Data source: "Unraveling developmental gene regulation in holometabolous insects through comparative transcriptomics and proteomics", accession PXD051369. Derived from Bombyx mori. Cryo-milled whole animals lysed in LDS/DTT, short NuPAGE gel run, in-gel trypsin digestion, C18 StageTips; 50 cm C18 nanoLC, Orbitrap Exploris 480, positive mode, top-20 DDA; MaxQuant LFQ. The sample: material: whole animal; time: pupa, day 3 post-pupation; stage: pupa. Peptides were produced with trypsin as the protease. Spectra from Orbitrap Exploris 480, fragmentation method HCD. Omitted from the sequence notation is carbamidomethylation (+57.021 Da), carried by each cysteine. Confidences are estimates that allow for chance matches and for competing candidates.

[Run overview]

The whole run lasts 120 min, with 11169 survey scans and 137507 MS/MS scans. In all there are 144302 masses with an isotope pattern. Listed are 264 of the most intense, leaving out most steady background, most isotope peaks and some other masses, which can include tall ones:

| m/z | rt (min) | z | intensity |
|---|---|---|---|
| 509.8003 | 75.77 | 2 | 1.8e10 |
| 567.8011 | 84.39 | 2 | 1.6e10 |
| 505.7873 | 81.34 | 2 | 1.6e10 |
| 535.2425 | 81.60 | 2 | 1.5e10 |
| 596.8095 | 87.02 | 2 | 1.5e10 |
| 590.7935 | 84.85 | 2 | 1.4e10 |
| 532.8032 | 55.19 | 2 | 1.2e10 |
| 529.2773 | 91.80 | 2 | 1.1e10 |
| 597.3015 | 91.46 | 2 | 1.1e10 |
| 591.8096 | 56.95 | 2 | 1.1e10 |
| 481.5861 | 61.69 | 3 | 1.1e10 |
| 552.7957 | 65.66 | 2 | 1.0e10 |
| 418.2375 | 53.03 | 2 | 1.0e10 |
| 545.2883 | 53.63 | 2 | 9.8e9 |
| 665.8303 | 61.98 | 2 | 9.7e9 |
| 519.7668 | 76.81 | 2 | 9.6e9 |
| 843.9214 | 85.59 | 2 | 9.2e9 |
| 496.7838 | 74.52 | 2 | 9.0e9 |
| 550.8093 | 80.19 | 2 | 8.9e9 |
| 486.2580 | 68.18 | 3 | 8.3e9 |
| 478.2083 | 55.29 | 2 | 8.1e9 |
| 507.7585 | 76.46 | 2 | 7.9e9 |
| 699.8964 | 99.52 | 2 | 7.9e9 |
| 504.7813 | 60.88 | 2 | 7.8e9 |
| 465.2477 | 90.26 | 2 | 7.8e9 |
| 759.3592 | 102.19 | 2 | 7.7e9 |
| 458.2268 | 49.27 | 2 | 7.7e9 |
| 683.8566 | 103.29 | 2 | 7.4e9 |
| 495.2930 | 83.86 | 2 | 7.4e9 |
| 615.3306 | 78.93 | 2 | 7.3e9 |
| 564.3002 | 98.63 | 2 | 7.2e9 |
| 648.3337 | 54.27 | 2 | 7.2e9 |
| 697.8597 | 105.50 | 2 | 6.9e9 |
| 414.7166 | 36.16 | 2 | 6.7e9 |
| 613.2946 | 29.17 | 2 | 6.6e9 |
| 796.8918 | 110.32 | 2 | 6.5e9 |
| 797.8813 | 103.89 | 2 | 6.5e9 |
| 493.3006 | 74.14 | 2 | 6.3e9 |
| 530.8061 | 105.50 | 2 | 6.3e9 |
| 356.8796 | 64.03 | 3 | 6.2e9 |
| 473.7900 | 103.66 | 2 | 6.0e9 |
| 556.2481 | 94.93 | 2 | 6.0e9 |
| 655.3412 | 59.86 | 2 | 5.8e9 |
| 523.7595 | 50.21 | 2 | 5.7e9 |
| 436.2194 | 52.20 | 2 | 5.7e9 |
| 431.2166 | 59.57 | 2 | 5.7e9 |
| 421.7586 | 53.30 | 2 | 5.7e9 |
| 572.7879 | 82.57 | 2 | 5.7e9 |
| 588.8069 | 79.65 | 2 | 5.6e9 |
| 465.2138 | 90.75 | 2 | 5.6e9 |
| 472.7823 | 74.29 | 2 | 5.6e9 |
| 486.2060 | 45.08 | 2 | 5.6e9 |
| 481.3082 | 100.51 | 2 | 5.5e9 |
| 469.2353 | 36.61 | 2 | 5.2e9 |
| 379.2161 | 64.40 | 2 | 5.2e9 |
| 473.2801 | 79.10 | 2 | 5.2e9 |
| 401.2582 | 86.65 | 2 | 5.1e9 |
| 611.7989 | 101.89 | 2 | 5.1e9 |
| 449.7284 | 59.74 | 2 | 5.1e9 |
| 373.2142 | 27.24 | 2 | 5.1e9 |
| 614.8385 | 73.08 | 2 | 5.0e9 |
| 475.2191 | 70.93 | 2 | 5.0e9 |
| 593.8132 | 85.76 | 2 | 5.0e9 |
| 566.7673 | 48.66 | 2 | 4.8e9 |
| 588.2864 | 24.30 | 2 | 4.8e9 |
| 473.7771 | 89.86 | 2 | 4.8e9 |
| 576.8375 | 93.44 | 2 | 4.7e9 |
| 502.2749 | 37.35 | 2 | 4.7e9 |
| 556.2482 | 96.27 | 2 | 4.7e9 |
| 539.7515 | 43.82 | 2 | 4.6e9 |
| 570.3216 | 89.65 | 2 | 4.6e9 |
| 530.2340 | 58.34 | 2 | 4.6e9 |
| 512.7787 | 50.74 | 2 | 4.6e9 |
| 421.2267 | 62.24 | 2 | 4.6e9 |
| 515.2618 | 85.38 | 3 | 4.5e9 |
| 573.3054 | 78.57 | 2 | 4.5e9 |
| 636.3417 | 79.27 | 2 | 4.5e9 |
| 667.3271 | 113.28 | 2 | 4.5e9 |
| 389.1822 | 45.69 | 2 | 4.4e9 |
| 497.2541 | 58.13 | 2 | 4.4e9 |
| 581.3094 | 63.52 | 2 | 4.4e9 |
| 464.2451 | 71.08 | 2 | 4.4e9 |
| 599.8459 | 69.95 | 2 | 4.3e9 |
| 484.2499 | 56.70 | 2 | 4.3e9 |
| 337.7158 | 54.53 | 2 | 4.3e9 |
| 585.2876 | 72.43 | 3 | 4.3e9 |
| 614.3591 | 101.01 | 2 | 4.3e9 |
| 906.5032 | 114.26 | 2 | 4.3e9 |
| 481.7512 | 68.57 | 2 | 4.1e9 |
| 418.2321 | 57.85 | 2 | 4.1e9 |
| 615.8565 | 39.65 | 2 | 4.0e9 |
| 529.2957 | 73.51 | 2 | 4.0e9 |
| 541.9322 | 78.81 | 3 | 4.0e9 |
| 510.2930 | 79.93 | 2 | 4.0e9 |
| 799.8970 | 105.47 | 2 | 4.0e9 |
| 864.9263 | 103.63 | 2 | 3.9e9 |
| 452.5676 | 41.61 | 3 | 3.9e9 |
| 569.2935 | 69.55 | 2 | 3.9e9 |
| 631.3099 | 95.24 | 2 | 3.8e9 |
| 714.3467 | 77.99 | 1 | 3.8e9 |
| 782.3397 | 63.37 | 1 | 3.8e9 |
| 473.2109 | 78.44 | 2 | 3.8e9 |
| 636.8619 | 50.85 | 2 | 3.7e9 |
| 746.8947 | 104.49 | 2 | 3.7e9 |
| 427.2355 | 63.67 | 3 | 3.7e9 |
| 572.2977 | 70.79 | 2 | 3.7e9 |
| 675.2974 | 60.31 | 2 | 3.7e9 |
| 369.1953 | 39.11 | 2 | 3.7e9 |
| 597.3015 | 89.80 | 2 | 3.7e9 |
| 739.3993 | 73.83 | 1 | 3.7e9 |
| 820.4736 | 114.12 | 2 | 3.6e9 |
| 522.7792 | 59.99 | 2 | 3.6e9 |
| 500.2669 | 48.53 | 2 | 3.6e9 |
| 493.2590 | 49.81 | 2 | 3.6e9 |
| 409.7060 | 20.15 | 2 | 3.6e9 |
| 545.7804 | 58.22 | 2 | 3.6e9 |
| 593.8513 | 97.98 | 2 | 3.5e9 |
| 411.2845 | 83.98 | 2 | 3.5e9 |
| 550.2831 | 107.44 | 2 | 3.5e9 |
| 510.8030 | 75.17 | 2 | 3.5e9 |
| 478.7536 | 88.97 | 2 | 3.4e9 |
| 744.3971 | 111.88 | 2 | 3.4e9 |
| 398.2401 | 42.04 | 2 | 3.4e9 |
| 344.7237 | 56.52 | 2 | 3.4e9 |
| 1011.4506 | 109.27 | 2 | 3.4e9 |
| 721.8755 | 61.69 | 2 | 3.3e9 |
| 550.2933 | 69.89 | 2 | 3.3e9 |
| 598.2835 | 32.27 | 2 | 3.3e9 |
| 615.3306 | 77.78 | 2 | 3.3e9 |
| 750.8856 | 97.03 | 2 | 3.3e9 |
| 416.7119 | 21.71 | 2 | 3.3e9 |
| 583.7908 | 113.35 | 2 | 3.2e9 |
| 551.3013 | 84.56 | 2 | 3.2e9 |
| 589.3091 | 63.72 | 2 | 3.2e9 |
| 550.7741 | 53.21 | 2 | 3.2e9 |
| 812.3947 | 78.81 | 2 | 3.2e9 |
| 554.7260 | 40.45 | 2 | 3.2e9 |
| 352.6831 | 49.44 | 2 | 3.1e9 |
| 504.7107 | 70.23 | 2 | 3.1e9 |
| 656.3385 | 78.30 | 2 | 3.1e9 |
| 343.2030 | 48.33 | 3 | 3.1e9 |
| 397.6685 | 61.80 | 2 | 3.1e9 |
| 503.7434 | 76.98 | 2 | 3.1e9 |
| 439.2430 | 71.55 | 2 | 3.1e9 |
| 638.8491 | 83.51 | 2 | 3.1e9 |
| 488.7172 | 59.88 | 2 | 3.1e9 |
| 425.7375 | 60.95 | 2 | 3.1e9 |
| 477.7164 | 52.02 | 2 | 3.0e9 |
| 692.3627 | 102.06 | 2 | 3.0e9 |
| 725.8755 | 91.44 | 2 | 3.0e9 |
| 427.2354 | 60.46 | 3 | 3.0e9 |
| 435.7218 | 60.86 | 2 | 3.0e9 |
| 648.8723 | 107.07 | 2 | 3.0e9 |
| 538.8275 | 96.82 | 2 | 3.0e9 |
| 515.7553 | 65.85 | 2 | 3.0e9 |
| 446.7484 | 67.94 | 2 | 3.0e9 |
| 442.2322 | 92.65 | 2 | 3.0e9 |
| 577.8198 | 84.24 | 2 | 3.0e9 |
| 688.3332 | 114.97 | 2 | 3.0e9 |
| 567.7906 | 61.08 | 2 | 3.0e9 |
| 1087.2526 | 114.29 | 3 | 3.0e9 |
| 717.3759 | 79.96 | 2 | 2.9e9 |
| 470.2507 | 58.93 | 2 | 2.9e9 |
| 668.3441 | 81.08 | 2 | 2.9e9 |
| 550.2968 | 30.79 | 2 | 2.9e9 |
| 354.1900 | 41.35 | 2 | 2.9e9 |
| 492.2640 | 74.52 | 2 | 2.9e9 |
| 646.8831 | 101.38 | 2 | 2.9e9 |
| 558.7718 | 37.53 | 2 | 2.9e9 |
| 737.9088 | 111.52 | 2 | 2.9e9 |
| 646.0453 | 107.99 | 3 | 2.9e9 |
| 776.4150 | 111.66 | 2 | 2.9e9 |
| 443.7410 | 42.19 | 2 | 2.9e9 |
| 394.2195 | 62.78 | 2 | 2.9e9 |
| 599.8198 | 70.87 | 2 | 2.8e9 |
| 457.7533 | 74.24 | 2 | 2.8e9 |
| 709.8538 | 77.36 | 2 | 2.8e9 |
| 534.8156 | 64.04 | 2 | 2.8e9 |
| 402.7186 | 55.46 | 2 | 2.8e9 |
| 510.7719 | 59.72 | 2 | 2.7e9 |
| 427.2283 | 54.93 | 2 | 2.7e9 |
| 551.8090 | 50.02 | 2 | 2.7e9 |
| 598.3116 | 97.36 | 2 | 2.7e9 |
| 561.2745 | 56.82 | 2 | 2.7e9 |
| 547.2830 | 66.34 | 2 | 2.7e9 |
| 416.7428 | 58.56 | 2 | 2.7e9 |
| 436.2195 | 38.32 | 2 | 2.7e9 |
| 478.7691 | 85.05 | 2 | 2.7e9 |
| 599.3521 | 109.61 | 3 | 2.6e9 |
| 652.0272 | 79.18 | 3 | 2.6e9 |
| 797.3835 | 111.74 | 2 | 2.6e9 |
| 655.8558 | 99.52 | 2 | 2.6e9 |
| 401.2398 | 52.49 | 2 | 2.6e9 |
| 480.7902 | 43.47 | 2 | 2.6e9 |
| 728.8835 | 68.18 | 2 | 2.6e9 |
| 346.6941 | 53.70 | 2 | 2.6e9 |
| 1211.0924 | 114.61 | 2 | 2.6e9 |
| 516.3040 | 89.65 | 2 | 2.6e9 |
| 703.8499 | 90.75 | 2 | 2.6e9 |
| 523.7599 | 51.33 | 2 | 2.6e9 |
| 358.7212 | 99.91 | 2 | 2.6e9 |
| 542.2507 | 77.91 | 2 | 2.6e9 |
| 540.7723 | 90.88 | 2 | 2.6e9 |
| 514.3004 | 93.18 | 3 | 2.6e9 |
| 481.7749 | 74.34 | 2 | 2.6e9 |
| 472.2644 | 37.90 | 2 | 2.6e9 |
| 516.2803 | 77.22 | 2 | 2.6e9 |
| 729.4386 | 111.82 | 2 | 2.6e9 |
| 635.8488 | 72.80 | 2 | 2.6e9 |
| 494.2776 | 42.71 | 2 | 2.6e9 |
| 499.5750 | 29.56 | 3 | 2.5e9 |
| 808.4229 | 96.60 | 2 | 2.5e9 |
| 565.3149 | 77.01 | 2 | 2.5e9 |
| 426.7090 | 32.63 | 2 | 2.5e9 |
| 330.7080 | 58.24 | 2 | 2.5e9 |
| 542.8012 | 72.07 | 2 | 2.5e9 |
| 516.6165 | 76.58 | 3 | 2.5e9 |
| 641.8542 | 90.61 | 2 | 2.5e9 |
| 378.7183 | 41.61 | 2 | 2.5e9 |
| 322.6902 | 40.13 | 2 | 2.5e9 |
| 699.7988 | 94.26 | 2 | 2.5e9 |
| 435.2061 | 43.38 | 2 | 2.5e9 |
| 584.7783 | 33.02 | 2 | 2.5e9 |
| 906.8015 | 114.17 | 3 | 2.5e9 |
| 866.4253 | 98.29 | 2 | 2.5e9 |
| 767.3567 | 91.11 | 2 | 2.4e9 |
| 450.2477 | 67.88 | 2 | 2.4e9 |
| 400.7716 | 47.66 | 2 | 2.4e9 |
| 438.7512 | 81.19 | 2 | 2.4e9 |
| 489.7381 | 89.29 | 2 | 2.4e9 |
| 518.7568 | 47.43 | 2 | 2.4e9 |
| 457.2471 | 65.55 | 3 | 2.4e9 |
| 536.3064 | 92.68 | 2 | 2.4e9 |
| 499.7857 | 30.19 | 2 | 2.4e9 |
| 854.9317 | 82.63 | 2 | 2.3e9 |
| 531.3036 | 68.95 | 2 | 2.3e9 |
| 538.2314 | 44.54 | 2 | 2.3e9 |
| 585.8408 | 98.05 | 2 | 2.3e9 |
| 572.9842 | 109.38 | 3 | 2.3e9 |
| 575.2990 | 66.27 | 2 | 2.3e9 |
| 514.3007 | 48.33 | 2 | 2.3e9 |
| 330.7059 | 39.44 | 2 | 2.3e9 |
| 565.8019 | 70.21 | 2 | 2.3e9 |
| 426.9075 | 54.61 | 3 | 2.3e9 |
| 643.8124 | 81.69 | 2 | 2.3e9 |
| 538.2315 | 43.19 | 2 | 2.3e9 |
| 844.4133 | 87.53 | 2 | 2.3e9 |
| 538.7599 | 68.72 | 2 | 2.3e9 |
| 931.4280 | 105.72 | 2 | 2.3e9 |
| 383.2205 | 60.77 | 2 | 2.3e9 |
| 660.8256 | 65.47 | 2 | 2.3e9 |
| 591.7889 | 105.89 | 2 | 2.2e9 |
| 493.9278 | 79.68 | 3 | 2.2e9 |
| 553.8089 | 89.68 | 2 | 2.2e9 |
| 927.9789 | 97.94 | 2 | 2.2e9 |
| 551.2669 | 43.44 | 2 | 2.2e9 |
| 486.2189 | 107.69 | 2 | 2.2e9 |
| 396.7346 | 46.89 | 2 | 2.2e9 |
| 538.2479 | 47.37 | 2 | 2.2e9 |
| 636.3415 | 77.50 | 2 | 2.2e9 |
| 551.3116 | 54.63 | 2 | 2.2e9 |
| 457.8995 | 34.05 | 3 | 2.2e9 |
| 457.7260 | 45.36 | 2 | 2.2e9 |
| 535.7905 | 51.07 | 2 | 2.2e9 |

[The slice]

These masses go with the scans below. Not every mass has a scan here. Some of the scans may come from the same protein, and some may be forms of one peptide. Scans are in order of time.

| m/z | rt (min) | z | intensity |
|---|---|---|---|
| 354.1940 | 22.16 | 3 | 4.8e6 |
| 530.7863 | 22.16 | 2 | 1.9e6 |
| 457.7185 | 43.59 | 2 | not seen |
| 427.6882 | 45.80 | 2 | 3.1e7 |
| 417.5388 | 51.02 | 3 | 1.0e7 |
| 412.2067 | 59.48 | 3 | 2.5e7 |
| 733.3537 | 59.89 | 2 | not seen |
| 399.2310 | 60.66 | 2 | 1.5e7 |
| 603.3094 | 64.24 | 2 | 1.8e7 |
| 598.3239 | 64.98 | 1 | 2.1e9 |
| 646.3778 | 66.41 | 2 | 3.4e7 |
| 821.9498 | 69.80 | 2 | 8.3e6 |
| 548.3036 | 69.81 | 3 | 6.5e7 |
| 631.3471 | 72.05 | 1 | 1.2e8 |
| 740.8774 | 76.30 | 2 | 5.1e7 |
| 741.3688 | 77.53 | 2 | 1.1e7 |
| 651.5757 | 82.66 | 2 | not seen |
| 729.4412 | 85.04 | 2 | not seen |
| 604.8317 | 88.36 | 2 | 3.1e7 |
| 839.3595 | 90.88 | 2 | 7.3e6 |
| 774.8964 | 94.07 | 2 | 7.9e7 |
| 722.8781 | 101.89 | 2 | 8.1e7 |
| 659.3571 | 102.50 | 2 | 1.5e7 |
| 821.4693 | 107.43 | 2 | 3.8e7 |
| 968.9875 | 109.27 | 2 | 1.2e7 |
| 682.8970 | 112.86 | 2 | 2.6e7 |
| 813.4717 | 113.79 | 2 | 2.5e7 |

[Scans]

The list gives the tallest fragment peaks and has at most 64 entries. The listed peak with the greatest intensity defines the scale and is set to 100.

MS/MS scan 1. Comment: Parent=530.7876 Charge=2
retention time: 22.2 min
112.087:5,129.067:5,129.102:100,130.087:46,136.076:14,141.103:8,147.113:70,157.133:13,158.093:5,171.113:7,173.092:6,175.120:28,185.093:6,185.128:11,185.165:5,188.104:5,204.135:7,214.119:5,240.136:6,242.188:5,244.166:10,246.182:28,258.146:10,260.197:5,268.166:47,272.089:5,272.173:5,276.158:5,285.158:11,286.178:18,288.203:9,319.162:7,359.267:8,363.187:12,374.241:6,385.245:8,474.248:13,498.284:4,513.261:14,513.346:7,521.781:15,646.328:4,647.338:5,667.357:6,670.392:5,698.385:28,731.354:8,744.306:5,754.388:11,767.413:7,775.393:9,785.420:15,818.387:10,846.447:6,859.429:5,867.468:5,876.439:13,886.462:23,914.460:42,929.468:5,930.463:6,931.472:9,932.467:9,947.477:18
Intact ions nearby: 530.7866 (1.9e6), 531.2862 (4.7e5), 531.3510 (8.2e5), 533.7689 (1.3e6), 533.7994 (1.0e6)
Peak assignments:
* 129.102 = y1-18
* 147.113 = y1
* 130.087 = y1-17
* 914.460 = b8
* 698.385 = b6
* 886.462 = a8
* 286.178 = a3
* 947.477 = y8
* 785.420 = b7
* 521.781 = prec-18^2+
* 474.248 = y8^2+
* 157.133 = a2
* 876.439 = y7
* 363.187 = y3
* 185.128 = b2
* 258.146 = y2-18
* 767.413 = b7-18
* 930.463 = y8-17
* 670.392 = a6
* 859.429 = y7-17
* 112.087 = Imm-R-17
* 276.158 = y2
* 929.468 = y8-18
Peptide call: LAERVESEK
ID confidence: 0.99

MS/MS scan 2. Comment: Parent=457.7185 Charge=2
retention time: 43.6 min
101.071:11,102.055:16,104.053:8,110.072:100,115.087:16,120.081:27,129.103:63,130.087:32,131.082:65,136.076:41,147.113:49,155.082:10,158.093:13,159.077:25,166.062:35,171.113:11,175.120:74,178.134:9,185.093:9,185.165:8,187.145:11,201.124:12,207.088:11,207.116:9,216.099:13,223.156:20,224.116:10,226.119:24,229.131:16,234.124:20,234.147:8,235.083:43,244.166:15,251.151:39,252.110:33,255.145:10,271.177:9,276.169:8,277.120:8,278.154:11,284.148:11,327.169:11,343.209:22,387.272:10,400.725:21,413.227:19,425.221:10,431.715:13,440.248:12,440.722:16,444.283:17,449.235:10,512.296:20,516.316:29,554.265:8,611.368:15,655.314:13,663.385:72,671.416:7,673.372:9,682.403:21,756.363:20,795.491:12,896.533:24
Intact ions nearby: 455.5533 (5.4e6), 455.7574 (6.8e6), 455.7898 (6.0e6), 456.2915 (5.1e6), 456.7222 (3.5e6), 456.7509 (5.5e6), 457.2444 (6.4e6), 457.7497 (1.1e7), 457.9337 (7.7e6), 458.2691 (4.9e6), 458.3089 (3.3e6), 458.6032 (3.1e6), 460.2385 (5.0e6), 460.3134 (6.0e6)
Peak assignments:
* 131.082 = a2
* 129.103 = y1-18
* 147.113 = y1
* 130.087 = y1-17
* 120.081 = Imm-F
* 159.077 = b2
* 756.363 = y6
* 102.055 = Imm-E
* 655.314 = y5
* 278.154 = y2
* 425.221 = y3
* 104.053 = Imm-M
* 554.265 = y4
Peptide call: SATTEFMK
ID confidence: 0.99
Likely co-fragmented peptide: LHPQTLAVVHTR [z=3] - y1 175.120, b2 251.151, y2 276.169, y3 413.227, y4 512.296, y5 611.368, y6 682.403, y7 795.491, y8 896.533

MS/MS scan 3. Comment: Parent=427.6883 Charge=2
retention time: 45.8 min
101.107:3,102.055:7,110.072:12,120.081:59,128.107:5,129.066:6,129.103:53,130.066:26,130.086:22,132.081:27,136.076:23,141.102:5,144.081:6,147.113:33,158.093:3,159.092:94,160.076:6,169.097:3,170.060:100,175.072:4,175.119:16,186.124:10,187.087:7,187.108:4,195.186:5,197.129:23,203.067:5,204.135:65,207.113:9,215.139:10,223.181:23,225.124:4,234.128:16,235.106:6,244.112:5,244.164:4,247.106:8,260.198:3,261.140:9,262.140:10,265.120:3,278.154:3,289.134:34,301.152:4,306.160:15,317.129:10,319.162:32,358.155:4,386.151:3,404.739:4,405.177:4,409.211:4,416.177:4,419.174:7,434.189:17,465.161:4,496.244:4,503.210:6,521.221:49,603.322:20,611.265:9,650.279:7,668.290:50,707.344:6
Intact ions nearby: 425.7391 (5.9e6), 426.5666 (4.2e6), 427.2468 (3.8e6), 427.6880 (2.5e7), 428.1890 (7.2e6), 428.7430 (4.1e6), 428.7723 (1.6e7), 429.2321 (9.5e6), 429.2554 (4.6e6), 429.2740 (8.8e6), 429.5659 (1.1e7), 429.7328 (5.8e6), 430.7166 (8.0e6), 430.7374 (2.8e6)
Peak assignments:
* 159.092 = Imm-W
* 204.135 = y2
* 120.081 = Imm-F
* 129.103 = y1-18
* 668.290 = y6
* 521.221 = y5
* 147.113 = y1
* 319.162 = y3
* 130.086 = y1-17
* 434.189 = y4
* 306.160 = a2
* 186.124 = y2-18
* 207.113 = internal FS-28
* 650.279 = y6-18
* 419.174 = prec-17^2+
* 235.106 = internal FS
* 503.210 = y5-18
* 203.067 = internal SD
* 465.161 = internal FSDD
* 175.072 = internal SD-28
* 187.108 = y2-17
* 301.152 = y3-18
* 416.177 = y4-18
* 101.107 = Imm-K
Peptide call: WFSDDGK
ID confidence: 0.99

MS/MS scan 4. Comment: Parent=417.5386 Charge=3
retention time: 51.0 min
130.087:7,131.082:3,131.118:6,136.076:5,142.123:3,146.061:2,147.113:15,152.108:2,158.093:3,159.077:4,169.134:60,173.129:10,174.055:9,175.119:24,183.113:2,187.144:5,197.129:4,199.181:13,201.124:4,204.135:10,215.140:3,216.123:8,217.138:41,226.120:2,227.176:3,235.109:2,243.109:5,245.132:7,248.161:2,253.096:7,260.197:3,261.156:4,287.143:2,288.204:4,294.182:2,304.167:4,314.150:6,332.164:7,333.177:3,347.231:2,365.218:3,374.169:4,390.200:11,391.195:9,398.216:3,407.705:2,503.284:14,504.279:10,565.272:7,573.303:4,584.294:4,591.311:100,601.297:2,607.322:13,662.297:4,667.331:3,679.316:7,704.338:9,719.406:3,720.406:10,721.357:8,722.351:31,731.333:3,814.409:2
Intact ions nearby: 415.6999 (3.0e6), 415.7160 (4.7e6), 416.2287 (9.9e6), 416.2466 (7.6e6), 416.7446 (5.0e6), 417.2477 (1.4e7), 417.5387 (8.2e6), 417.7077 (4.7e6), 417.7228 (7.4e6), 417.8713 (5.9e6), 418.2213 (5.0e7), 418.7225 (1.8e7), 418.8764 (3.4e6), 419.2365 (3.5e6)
Peak assignments:
* 147.113 = y1
* 130.087 = y1-17
* 187.144 = a2
* 261.156 = y2
* 584.294 = y4
* 197.129 = b2-18
* 667.331 = y5-64
* 398.216 = y3
* 731.333 = y5
* 131.082 = y2^2+
* 215.140 = b2
Peptide call: LTGTFM[+15.9949]WHNK
ID confidence: 0.90

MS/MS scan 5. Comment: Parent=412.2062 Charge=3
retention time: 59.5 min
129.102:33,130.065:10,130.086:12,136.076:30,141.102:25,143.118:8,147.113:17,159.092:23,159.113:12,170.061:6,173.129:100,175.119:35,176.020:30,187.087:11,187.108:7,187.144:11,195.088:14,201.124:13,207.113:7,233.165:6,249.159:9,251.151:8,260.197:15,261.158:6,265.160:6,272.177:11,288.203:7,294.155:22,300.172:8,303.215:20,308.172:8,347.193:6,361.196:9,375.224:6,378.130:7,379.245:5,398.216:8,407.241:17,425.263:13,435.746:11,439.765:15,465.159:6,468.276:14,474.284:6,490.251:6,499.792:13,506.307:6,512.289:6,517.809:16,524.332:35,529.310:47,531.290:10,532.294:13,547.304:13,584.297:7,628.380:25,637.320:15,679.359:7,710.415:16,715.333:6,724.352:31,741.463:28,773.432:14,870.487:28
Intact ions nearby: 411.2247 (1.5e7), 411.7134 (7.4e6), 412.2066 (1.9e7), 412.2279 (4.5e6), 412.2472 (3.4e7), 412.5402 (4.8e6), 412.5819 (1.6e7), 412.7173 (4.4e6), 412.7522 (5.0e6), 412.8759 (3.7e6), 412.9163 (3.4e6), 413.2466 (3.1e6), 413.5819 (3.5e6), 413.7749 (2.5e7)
Relative to scan 4, the neutral mass is about 16.00 Da lighter. Shared peaks include scan 4's y1, y2, y3 and y4. Moved by the same mass: that scan's y5 to 715.333.
Peak assignments:
* 129.102 = y1-18
* 159.092 = Imm-W
* 147.113 = y1
* 130.086 = y1-17
* 187.144 = a2
* 398.216 = y3
* 584.297 = y4
* 261.158 = y2
* 715.333 = y5
Peptide call: LTGTFMWHNK
ID confidence: 0.90

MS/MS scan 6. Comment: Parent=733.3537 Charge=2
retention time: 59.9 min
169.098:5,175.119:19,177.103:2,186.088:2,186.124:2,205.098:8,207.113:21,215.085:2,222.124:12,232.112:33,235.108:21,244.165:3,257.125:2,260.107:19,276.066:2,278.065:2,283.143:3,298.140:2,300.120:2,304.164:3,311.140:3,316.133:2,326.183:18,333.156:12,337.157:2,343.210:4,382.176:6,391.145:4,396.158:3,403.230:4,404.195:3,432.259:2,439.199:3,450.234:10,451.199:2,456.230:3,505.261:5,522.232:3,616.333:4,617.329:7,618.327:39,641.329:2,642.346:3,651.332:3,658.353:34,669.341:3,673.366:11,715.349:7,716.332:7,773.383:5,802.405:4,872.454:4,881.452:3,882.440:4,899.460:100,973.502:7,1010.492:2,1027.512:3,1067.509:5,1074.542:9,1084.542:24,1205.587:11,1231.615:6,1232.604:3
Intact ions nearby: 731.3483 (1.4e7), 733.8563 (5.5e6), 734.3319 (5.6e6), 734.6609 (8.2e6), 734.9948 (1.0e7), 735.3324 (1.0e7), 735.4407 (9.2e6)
Peak assignments:
* 899.460 = y8
* 1084.542 = y10
* 207.113 = a2
* 235.108 = b2
* 175.119 = y1
* 333.156 = internal FGQ
* 673.366 = y6
* 450.234 = y8^2+
* 205.098 = internal FG
* 1231.615 = y11
* 382.176 = b3
* 1067.509 = y10-17
* 505.261 = y9-18^2+
* 802.405 = y7
* 882.440 = y8-17
* 403.230 = y3
* 439.199 = b4
* 881.452 = y8-18
* 1027.512 = y9
* 283.143 = internal GQP
* 304.164 = y2
* 311.140 = internal YF
* 1010.492 = y9-17
* 186.088 = internal GQ
* 177.103 = internal FG-28
Peptide call: AYFGQPEGNVVER
ID confidence: 0.90

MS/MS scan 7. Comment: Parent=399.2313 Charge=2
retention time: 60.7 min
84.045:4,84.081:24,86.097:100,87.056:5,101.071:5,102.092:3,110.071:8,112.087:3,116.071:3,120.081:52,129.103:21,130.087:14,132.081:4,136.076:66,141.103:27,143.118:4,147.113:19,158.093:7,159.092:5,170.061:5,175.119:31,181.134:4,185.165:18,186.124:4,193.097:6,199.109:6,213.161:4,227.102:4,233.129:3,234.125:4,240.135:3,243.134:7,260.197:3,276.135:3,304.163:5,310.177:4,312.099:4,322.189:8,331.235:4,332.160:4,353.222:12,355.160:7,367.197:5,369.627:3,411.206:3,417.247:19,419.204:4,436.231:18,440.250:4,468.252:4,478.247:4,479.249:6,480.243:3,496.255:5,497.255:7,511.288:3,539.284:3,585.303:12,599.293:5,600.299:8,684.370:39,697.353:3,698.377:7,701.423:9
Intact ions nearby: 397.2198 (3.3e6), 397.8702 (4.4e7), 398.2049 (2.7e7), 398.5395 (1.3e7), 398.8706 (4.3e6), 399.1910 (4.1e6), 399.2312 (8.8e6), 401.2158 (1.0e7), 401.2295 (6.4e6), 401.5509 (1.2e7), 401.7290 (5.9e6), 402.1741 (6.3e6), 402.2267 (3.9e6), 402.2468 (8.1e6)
Peak assignments:
* 86.097 = Imm-L/I
* 136.076 = Imm-Y
* 120.081 = Imm-F
* 84.081 = Imm-K-17
* 129.103 = y1-18
* 147.113 = y1
* 185.165 = a2
* 130.087 = y1-17
* 585.303 = y5
* 367.197 = y3
* 213.161 = b2
* 310.177 = y2
* 276.135 = internal FAG
Peptide call: VLFAGYK
ID confidence: 0.75
Close rivals: something else (prob. 0.25)

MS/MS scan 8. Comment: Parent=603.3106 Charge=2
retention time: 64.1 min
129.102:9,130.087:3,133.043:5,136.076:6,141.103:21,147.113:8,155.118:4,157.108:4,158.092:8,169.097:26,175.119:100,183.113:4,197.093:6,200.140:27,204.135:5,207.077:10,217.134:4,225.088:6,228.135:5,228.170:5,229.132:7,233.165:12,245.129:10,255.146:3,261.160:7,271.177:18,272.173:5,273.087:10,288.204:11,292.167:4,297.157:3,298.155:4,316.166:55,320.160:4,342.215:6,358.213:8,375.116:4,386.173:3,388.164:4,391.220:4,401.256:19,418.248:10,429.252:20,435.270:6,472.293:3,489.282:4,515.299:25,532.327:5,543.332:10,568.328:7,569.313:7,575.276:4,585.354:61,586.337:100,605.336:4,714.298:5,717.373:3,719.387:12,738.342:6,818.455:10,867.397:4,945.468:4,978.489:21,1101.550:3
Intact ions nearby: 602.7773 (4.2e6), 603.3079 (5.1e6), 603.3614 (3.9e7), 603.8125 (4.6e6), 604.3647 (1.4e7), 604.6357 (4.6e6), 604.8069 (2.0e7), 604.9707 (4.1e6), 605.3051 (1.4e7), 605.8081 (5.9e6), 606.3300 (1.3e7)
Peak assignments:
* 175.119 = y1
* 200.140 = a2
* 978.489 = y8
* 719.387 = y6
* 818.455 = y7
* 158.092 = y1-17
* 136.076 = Imm-Y
* 272.173 = y2
* 133.043 = Imm-C(cam)
* 228.135 = b2
* 388.164 = b3
* 157.108 = y1-18
* 255.146 = y2-17
Peptide call: NICVNAVYPR
ID confidence: 0.99

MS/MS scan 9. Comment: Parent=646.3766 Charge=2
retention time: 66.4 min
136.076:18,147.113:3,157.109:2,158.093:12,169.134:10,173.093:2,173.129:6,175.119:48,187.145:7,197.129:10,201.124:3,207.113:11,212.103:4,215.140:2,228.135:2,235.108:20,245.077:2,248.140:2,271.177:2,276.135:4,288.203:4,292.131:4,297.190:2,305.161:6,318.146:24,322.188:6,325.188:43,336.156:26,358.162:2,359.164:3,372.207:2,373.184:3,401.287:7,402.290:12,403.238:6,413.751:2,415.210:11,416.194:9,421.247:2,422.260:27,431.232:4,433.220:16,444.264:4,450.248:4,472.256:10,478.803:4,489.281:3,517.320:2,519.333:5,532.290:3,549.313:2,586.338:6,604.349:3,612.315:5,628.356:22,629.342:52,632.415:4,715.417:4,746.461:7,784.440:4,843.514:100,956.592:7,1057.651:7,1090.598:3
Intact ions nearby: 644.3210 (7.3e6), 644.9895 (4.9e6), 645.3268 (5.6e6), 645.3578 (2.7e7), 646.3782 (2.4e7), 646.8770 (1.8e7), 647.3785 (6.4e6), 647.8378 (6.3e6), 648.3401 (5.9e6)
Peak assignments: -
Peptide call: none found

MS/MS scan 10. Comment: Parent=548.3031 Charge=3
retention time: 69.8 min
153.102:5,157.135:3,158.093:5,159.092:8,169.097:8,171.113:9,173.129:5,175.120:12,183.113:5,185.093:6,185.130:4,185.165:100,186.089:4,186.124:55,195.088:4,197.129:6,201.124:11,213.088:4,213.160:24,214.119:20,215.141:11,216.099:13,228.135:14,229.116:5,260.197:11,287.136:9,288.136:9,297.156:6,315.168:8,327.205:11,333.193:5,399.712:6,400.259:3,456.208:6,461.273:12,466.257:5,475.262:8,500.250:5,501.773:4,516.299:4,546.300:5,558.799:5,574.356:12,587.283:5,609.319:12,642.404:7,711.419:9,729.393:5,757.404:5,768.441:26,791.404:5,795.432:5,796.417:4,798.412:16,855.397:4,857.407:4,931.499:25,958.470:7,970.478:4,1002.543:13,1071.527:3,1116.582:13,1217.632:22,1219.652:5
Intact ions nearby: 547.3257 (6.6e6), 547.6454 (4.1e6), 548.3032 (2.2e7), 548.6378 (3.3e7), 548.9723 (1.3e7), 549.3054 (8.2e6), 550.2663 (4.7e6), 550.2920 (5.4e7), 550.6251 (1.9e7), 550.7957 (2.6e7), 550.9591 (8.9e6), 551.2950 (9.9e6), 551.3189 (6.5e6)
Peak assignments:
* 185.165 = a2
* 186.124 = internal NV-28
* 768.441 = y7
* 931.499 = y8
* 213.160 = b2
* 1217.632 = y11
* 214.119 = internal NV
* 228.135 = internal IN
* 216.099 = internal TN
* 1002.543 = y9
* 1116.582 = y10
* 461.273 = y4
* 574.356 = y5
* 609.319 = y11^2+
* 201.124 = internal VT
* 327.205 = b3
* 260.197 = y2
* 287.136 = internal TNA
* 711.419 = y6
* 315.168 = internal NVT
* 297.156 = internal NVT-18
* 466.257 = y8^2+
* 558.799 = y10^2+
* 158.093 = internal NA-28
* 173.129 = internal VT-28
* 183.113 = internal VT-18
* 501.773 = y9^2+
* 195.088 = internal GH
* 186.089 = internal NA
Peptide call: VINVTNAYGHLSNIK
ID confidence: 0.99

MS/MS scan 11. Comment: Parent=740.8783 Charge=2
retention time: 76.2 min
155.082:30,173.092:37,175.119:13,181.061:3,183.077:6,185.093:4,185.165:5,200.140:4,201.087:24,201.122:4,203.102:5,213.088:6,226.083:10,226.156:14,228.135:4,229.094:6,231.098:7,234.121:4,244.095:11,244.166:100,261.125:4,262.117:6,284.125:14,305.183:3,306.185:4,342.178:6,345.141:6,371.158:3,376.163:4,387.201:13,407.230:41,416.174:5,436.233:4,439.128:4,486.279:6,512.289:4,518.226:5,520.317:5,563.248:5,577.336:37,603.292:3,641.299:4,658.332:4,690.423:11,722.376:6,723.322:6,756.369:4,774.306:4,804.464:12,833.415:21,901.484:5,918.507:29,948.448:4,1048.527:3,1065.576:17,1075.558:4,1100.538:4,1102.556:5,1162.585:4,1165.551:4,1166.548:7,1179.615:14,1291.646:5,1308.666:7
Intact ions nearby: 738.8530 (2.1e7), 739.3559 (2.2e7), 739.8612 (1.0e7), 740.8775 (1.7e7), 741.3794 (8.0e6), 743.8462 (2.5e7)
Peak assignments:
* 244.166 = y2
* 407.230 = y3
* 577.336 = y5
* 173.092 = b2
* 155.082 = b2-18
* 918.507 = y8
* 1065.576 = y9
* 284.125 = b3-18
* 1179.615 = y10
* 226.156 = y2-18
* 804.464 = y7
* 690.423 = y6
* 244.095 = internal EN
* 226.083 = internal EN-18
* 231.098 = internal TE
* 1308.666 = y11
* 229.094 = internal NN
* 345.141 = internal TEN
* 342.178 = internal NNI
* 213.088 = internal TE-18
* 203.102 = internal TE-28
* 563.248 = b5
* 901.484 = y8-17
* 1291.646 = y11-17
* 520.317 = y4
* 1162.585 = y10-17
* 261.125 = internal YP
* 376.163 = internal NFN
* 774.306 = b7-17
* 200.140 = internal NI-28
* 228.135 = internal NI
Peptide call: ATENFNNIGLYPK
ID confidence: 0.99

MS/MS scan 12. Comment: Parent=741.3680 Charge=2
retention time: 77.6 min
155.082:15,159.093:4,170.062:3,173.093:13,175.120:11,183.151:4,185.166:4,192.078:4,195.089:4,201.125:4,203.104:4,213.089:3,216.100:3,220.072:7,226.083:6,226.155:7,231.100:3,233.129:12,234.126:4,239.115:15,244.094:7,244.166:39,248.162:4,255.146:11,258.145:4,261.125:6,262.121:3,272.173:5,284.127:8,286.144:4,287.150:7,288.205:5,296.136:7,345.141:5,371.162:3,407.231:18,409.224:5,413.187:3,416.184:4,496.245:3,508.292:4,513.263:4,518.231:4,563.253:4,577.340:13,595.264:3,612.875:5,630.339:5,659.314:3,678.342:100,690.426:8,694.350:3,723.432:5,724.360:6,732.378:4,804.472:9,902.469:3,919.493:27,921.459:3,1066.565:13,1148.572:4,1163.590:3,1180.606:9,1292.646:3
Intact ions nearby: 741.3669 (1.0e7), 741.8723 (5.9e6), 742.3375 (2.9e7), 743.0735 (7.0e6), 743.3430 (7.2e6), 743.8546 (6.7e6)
Compared with scan 11, the neutral mass is about 0.98 Da heavier. Recurring here: scan 11's b2, b5, y2, y3, y5, y6 and y7. Moved by the same mass: scan 11's y8 to 919.493, y9 to 1066.565, y10 to 1180.606.
Peak assignments:
* 244.166 = y2
* 919.493 = y8
* 407.231 = y3
* 155.082 = b2-18
* 577.340 = y5
* 1066.565 = y9
* 173.093 = b2
* 1180.606 = y10
* 804.472 = y7
* 690.426 = y6
* 284.127 = b3-18
* 226.155 = y2-18
* 345.141 = internal TEN
* 563.253 = b5
* 416.184 = b4
* 732.378 = prec-18^2+
* 1292.646 = y11-17
* 902.469 = y8-17
* 1163.590 = y10-17
Peptide call: ATENFN[+0.9840]NIGLYPK
ID confidence: 0.95

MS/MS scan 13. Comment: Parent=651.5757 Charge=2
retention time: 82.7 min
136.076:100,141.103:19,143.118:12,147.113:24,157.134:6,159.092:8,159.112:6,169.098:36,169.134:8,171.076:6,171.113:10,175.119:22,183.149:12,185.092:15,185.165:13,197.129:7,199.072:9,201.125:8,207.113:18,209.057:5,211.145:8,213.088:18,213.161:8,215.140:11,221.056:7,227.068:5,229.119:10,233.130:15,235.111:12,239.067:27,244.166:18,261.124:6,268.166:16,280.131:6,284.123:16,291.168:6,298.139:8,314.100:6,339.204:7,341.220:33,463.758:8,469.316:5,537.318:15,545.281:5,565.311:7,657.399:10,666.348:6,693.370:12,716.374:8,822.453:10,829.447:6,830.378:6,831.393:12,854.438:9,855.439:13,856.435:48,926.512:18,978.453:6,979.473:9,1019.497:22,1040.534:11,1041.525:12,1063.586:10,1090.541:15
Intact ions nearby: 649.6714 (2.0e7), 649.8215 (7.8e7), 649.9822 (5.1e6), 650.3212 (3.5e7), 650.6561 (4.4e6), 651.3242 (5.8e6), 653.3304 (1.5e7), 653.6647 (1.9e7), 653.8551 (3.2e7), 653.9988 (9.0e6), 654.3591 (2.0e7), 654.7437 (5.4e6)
Peak assignments: -
Peptide call: not identified

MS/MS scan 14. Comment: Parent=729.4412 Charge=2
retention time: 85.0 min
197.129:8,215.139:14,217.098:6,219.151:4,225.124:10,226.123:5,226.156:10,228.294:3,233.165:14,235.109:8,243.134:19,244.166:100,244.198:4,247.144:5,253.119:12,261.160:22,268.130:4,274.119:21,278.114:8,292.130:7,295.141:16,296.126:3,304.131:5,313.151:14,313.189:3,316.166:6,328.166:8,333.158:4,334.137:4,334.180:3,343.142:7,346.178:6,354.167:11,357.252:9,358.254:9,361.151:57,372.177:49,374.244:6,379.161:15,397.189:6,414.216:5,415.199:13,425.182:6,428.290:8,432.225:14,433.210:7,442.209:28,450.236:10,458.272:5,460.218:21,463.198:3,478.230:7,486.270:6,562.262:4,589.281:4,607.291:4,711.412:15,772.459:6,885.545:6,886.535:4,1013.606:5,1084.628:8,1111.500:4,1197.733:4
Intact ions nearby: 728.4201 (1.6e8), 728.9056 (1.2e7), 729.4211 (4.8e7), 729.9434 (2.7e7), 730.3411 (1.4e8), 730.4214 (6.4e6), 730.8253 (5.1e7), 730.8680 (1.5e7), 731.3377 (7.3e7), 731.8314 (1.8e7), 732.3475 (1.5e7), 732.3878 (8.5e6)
Peak assignments:
* 261.160 = b2
* 233.165 = a2
* 1084.628 = y10
* 428.290 = y4
* 885.545 = y8
* 772.459 = y7
* 374.244 = b3
* 1013.606 = y9
* 1197.733 = y11
Peptide call: FLLAQITDKPALK
ID confidence: 0.90

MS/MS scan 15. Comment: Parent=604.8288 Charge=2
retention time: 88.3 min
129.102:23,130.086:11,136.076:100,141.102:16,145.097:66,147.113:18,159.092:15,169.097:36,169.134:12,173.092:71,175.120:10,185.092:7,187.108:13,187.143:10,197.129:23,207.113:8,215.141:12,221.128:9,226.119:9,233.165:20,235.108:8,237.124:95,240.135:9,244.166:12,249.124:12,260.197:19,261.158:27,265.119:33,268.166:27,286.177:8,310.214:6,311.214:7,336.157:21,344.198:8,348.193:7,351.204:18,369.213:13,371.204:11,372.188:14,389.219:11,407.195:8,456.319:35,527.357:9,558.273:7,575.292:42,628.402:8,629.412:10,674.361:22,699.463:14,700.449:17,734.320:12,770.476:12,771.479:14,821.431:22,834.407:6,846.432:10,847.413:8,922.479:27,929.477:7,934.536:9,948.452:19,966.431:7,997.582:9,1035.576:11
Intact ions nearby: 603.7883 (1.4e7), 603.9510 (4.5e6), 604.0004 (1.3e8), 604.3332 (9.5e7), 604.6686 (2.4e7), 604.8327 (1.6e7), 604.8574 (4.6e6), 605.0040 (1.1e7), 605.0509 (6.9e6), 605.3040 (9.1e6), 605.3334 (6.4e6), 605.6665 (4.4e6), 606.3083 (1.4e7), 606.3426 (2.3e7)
Peak assignments:
* 173.092 = b2
* 145.097 = a2
* 575.292 = y4
* 922.479 = y7
* 268.166 = b3-18
* 261.158 = y2
* 129.102 = y1-18
* 674.361 = y5
* 821.431 = y6
* 147.113 = y1
* 159.092 = Imm-W
* 372.188 = y3-17
* 369.213 = b4-18
* 130.086 = y1-17
* 371.204 = y3-18
* 1035.576 = y8
* 389.219 = y3
* 286.177 = b3
* 558.273 = y4-17
* 929.477 = b8-18
* 348.193 = internal TFV
Peptide call: TALTFVWQNK selected as M+1
ID confidence: 0.99

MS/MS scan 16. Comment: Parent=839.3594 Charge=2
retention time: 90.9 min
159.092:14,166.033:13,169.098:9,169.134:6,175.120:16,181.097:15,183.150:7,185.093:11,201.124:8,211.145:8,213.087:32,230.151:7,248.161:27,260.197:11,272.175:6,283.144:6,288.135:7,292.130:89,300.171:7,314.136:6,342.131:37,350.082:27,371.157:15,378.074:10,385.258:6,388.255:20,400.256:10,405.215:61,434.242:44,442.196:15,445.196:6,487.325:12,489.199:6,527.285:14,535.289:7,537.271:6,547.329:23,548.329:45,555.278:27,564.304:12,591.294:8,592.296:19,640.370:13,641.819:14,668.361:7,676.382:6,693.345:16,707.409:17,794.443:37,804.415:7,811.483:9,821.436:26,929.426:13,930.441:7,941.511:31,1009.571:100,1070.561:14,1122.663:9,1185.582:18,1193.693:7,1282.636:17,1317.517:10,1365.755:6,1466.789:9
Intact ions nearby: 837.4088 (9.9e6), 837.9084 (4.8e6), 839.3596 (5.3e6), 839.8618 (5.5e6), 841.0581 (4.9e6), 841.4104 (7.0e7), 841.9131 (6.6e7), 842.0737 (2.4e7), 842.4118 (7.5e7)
Peak assignments: -
Peptide call: no confident match

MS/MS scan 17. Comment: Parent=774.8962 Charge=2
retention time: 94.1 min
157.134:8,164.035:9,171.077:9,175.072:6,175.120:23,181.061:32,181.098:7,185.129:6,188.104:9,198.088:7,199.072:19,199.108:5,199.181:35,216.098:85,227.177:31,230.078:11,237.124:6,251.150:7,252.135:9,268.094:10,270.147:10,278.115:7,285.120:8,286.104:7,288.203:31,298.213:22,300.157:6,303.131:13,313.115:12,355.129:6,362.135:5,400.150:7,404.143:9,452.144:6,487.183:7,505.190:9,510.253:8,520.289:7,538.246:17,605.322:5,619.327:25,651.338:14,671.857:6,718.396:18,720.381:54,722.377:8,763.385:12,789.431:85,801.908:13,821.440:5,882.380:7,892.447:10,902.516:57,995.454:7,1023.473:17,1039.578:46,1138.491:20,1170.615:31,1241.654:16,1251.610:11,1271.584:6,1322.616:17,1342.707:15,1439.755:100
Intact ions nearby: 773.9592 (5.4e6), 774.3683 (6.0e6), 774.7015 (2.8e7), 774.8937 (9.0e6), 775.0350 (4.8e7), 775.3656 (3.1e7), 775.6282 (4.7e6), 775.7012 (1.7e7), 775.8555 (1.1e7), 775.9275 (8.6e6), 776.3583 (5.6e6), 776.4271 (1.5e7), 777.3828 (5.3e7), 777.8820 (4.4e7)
Peak assignments:
* 199.181 = a2
* 227.177 = b2
* 298.213 = b3
* 1138.491 = y10
* 1322.616 = y12
* 1023.473 = y9
* 763.385 = y7
* 1271.584 = b12-18
* 605.322 = y5
Peptide call: LLALDMESAEESIK
ID confidence: 0.90
Likely co-fragmented peptide: SQSSNDTYPTAMHIAVAMELR [z=3] - y1 175.120, b2 216.098, y2 288.203, b3 303.131, y5 619.327, y6 718.396, y7 789.431, y8 902.516, y9 1039.578, y10 1170.615, y11 1241.654, y12 1342.707, y13 1439.755

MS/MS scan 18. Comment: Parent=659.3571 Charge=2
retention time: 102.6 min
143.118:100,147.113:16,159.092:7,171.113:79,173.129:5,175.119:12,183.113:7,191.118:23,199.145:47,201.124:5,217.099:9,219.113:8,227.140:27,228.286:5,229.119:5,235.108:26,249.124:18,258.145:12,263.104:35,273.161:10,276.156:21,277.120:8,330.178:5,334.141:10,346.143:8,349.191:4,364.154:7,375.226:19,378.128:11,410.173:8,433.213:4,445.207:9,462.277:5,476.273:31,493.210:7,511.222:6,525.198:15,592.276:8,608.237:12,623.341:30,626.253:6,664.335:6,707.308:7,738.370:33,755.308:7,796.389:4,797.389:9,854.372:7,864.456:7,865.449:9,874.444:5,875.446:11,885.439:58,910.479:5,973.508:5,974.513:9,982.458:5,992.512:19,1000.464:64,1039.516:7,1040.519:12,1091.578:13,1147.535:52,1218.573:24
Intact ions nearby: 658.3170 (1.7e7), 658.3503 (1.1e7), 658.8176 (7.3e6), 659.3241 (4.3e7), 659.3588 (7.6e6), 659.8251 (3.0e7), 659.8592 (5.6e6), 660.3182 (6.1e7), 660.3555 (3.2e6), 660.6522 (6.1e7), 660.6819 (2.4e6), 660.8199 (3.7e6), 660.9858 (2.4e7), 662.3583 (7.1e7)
Peak assignments: -
Peptide call: none found
Seems to contain ions of: VAFDFDFTVEK [z=2] - y1 147.113, b2 171.113, y2 276.156, y3 375.226, y4 476.273, y5 623.341, y6 738.370, y7 885.439, y8 1000.464, y9 1147.535, y10 1218.573

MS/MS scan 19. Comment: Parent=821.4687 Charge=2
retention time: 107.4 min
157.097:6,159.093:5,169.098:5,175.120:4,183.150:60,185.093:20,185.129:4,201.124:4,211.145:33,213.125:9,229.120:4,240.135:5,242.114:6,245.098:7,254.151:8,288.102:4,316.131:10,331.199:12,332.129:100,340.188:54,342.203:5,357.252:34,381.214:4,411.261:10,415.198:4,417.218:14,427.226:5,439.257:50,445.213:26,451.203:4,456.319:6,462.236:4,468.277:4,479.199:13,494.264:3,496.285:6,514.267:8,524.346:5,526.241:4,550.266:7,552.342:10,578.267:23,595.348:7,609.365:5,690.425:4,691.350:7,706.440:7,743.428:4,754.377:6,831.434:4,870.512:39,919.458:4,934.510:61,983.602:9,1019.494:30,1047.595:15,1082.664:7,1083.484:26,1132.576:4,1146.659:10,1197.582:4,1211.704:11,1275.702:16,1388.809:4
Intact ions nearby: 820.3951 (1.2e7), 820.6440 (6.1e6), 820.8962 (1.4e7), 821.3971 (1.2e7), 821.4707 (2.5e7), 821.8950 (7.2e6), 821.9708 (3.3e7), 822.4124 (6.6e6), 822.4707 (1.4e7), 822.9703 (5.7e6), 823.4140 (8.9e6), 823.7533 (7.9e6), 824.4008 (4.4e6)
Peak assignments:
* 934.510 = y8
* 340.188 = internal PIE
* 439.257 = internal VPIE
* 870.512 = y8-64
* 357.252 = y3
* 578.267 = internal PM[+15.9949]AYV
* 1275.702 = y11
* 1047.595 = y9
* 479.199 = internal PM[+15.9949]AY
* 1211.704 = y11-64
* 316.131 = internal PM[+15.9949]A
* 552.342 = internal PIEVI
* 1146.659 = y10
* 983.602 = y9-64
* 254.151 = b3
* 1082.664 = y10-64
* 595.348 = b6
* 496.285 = b5
* 157.097 = b2
* 456.319 = y4
* 342.203 = internal IEV
* 743.428 = y13^2+
* 1388.809 = y12
* 690.425 = y6
Peptide call: GVPIEVIPM[+15.9949]AYVPIK
ID confidence: 0.99

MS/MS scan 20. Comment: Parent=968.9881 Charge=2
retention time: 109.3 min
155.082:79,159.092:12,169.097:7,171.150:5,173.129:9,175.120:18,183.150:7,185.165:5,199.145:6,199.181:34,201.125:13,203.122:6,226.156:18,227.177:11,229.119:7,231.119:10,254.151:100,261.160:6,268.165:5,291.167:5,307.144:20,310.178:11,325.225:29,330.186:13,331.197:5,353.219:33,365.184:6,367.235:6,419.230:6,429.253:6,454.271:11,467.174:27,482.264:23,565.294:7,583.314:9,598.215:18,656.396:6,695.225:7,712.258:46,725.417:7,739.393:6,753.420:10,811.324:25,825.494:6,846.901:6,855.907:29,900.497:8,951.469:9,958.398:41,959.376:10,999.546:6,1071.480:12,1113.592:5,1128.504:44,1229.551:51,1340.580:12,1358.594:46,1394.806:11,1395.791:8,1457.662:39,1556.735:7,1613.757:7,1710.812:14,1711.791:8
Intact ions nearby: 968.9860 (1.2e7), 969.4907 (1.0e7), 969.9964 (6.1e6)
Peak assignments:
* 254.151 = internal PGV
* 155.082 = internal PG
* 1229.551 = y10
* 1358.594 = y11
* 712.258 = y5
* 1128.504 = y9
* 958.398 = y7
* 1457.662 = y12
* 199.181 = a2
* 353.219 = internal PGVV
* 855.907 = y15^2+
* 467.174 = y3
* 811.324 = y6
* 482.264 = internal PGVVE
* 307.144 = y2
* 598.215 = y4
* 1710.812 = y15
* 201.125 = internal VE-28
* 1340.580 = y11-18
* 1071.480 = y8
* 227.177 = b2
* 583.314 = internal PGVVET
* 695.225 = y5-17
* 1556.735 = y13
* 1613.757 = y14
* 229.119 = internal VE
* 199.145 = internal VV
* 367.235 = internal IPGV
* 261.160 = internal LF
* 419.230 = internal TGLF
* 846.901 = y15-18^2+
* 171.150 = internal VV-28
* 268.165 = internal IPG
Peptide call: LIPGVVETGLFVNMCCK
ID confidence: 0.99

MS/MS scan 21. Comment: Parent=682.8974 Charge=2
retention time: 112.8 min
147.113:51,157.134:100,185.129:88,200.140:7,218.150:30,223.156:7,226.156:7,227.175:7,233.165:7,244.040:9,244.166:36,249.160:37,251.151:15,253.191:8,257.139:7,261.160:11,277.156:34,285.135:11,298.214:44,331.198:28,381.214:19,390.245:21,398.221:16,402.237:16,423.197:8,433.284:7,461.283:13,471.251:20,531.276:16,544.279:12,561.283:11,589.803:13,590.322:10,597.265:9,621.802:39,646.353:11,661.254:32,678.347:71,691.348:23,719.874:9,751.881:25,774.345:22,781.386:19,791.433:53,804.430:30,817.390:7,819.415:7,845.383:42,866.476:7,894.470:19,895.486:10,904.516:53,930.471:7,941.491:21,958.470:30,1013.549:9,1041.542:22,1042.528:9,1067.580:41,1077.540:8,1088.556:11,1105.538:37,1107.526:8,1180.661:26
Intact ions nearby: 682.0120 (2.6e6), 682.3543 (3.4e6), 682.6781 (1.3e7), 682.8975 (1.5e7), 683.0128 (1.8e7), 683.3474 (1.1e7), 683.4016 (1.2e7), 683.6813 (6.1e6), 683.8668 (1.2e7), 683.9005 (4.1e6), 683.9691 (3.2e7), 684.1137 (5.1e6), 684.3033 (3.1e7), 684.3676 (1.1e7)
Peak assignments:
* 157.134 = a2
* 185.129 = b2
* 678.347 = y6
* 904.516 = y8
* 791.433 = y7
* 147.113 = y1
* 298.214 = b3
* 1067.580 = y9
* 249.160 = internal LY-28
* 244.166 = y2
* 277.156 = internal LY
* 331.198 = y3
* 1180.661 = y10
* 531.276 = y5
* 402.237 = y4
* 261.160 = internal IF
* 233.165 = internal IF-28
* 226.156 = y2-18
* 227.175 = internal IL
Peptide call: AILYLIFEASPK
ID confidence: 0.99

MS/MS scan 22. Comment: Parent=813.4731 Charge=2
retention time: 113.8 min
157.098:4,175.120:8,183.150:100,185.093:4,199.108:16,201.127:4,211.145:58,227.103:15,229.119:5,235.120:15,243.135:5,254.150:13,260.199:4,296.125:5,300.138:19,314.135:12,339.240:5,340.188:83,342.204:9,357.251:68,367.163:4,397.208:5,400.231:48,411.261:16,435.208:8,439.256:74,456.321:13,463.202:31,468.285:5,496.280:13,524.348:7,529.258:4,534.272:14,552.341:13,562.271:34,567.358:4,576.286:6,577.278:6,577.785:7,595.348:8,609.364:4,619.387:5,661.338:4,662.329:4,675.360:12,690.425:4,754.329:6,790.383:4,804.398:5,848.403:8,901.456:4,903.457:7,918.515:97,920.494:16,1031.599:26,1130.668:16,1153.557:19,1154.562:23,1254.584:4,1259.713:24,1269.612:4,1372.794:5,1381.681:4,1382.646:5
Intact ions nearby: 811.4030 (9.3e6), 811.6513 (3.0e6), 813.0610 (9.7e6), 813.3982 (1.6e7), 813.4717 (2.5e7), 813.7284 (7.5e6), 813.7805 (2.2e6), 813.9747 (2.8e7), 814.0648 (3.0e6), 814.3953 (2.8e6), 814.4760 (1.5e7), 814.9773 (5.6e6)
Compared with scan 19, this peptide measures about 15.99 Da lighter. Recurring here: that scan's b2, b3, b5, b6, y3, y4 and y6. Moved by the same mass: that scan's y8 to 918.515, y9 to 1031.599, y10 to 1130.668, y11 to 1259.713, y12 to 1372.794.
Peak assignments:
* 918.515 = y8
* 340.188 = internal PIE
* 439.256 = internal VPIE
* 357.251 = y3
* 562.271 = internal PMAYV
* 463.202 = internal PMAY
* 1031.599 = y9
* 1259.713 = y11
* 300.138 = internal PMA
* 1130.668 = y10
* 456.321 = y4
* 552.341 = internal PIEVI
* 254.150 = b3
* 496.280 = b5
* 342.204 = internal IEV
* 595.348 = b6
* 619.387 = y5
* 1372.794 = y12
* 468.285 = a5
* 339.240 = y3-18
* 690.425 = y6
* 157.098 = b2
* 260.199 = y2
Peptide call: GVPIEVIPMAYVPIK
ID confidence: 0.99
Likely co-fragmented peptide: PESAPSLCTILDPHAWFDPQR [z=3] - y1 175.120, b2 227.103, b3 314.135, y3 400.231, y5 662.329, y6 848.403, y9 1153.557, b13 1381.681

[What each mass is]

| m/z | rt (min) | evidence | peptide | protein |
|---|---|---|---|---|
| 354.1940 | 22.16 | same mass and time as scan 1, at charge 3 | LAERVESEK | ribose-5-phosphate isomerase (A0A8R2AI06) |
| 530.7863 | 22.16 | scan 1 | LAERVESEK | ribose-5-phosphate isomerase (A0A8R2AI06) |
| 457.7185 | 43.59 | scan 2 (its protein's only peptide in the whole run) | SATTEFMK | Golgi apparatus membrane protein TVP23 homolog (A0A8R2QVF7) (rests on one peptide) |
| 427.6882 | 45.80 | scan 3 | WFSDDGK | Carbonyl reductase (A0A8R2AT96) |
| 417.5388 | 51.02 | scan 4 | LTGTFM[+15.9949]WHNK | Carbonyl reductase (A0A8R2AT96) |
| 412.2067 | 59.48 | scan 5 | LTGTFMWHNK | Carbonyl reductase (A0A8R2AT96) |
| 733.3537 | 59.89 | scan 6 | AYFGQPEGNVVER | ribose-5-phosphate isomerase (A0A8R2AI06) |
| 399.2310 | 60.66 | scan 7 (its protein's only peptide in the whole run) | VLFAGYK (uncertain) | DNA-directed RNA polymerase II subunit RPB11 (A0A8R2ANT7), if the peptide is right (rests on one peptide) |
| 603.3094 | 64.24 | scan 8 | NICVNAVYPR | Carbonyl reductase (A0A8R2AT96) |
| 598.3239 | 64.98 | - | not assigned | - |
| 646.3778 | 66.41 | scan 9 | not assigned | - |
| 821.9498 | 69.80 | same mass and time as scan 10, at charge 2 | VINVTNAYGHLSNIK | Carbonyl reductase (A0A8R2AT96) |
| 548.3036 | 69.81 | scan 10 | VINVTNAYGHLSNIK | Carbonyl reductase (A0A8R2AT96) |
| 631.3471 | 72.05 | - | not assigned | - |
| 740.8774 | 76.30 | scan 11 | ATENFNNIGLYPK | Carbonyl reductase (A0A8R2AT96) |
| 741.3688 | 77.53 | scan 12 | ATENFN[+0.9840]NIGLYPK | Carbonyl reductase (A0A8R2AT96) |
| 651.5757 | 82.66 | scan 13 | not assigned | - |
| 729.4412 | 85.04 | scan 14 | FLLAQITDKPALK | Carbonyl reductase (A0A8R2AT96) |
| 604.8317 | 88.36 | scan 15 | TALTFVWQNK selected as M+1 | Carbonyl reductase (A0A8R2AT96) |
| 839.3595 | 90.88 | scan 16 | not assigned | - |
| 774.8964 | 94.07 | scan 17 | LLALDMESAEESIK | Carbonyl reductase (A0A8R2AT96) |
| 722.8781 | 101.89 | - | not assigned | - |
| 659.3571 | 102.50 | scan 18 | not assigned | - |
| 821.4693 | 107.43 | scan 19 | GVPIEVIPM[+15.9949]AYVPIK | ribose-5-phosphate isomerase (A0A8R2AI06) |
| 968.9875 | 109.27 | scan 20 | LIPGVVETGLFVNMCCK | ribose-5-phosphate isomerase (A0A8R2AI06) |
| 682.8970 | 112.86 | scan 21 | AILYLIFEASPK | Carbonyl reductase (A0A8R2AT96) |
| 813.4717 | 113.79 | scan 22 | GVPIEVIPMAYVPIK | ribose-5-phosphate isomerase (A0A8R2AI06) |

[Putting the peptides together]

- Scans 1, 6, 19, 20 and 22: 4 peptides of ribose-5-phosphate isomerase (110384695, A0A8R2AI06). These scans cover residues 40-48, 137-151 and 203-232 of its 237 residues.
- Scans 3, 4, 5, 8, 10, 11, 12, 14, 15, 17 and 21: 9 peptides of Carbonyl reductase (A0A8R2AT96). These scans cover residues 44-69, 132-146, 185-191, 203-212 and 217-262 of its 282 residues.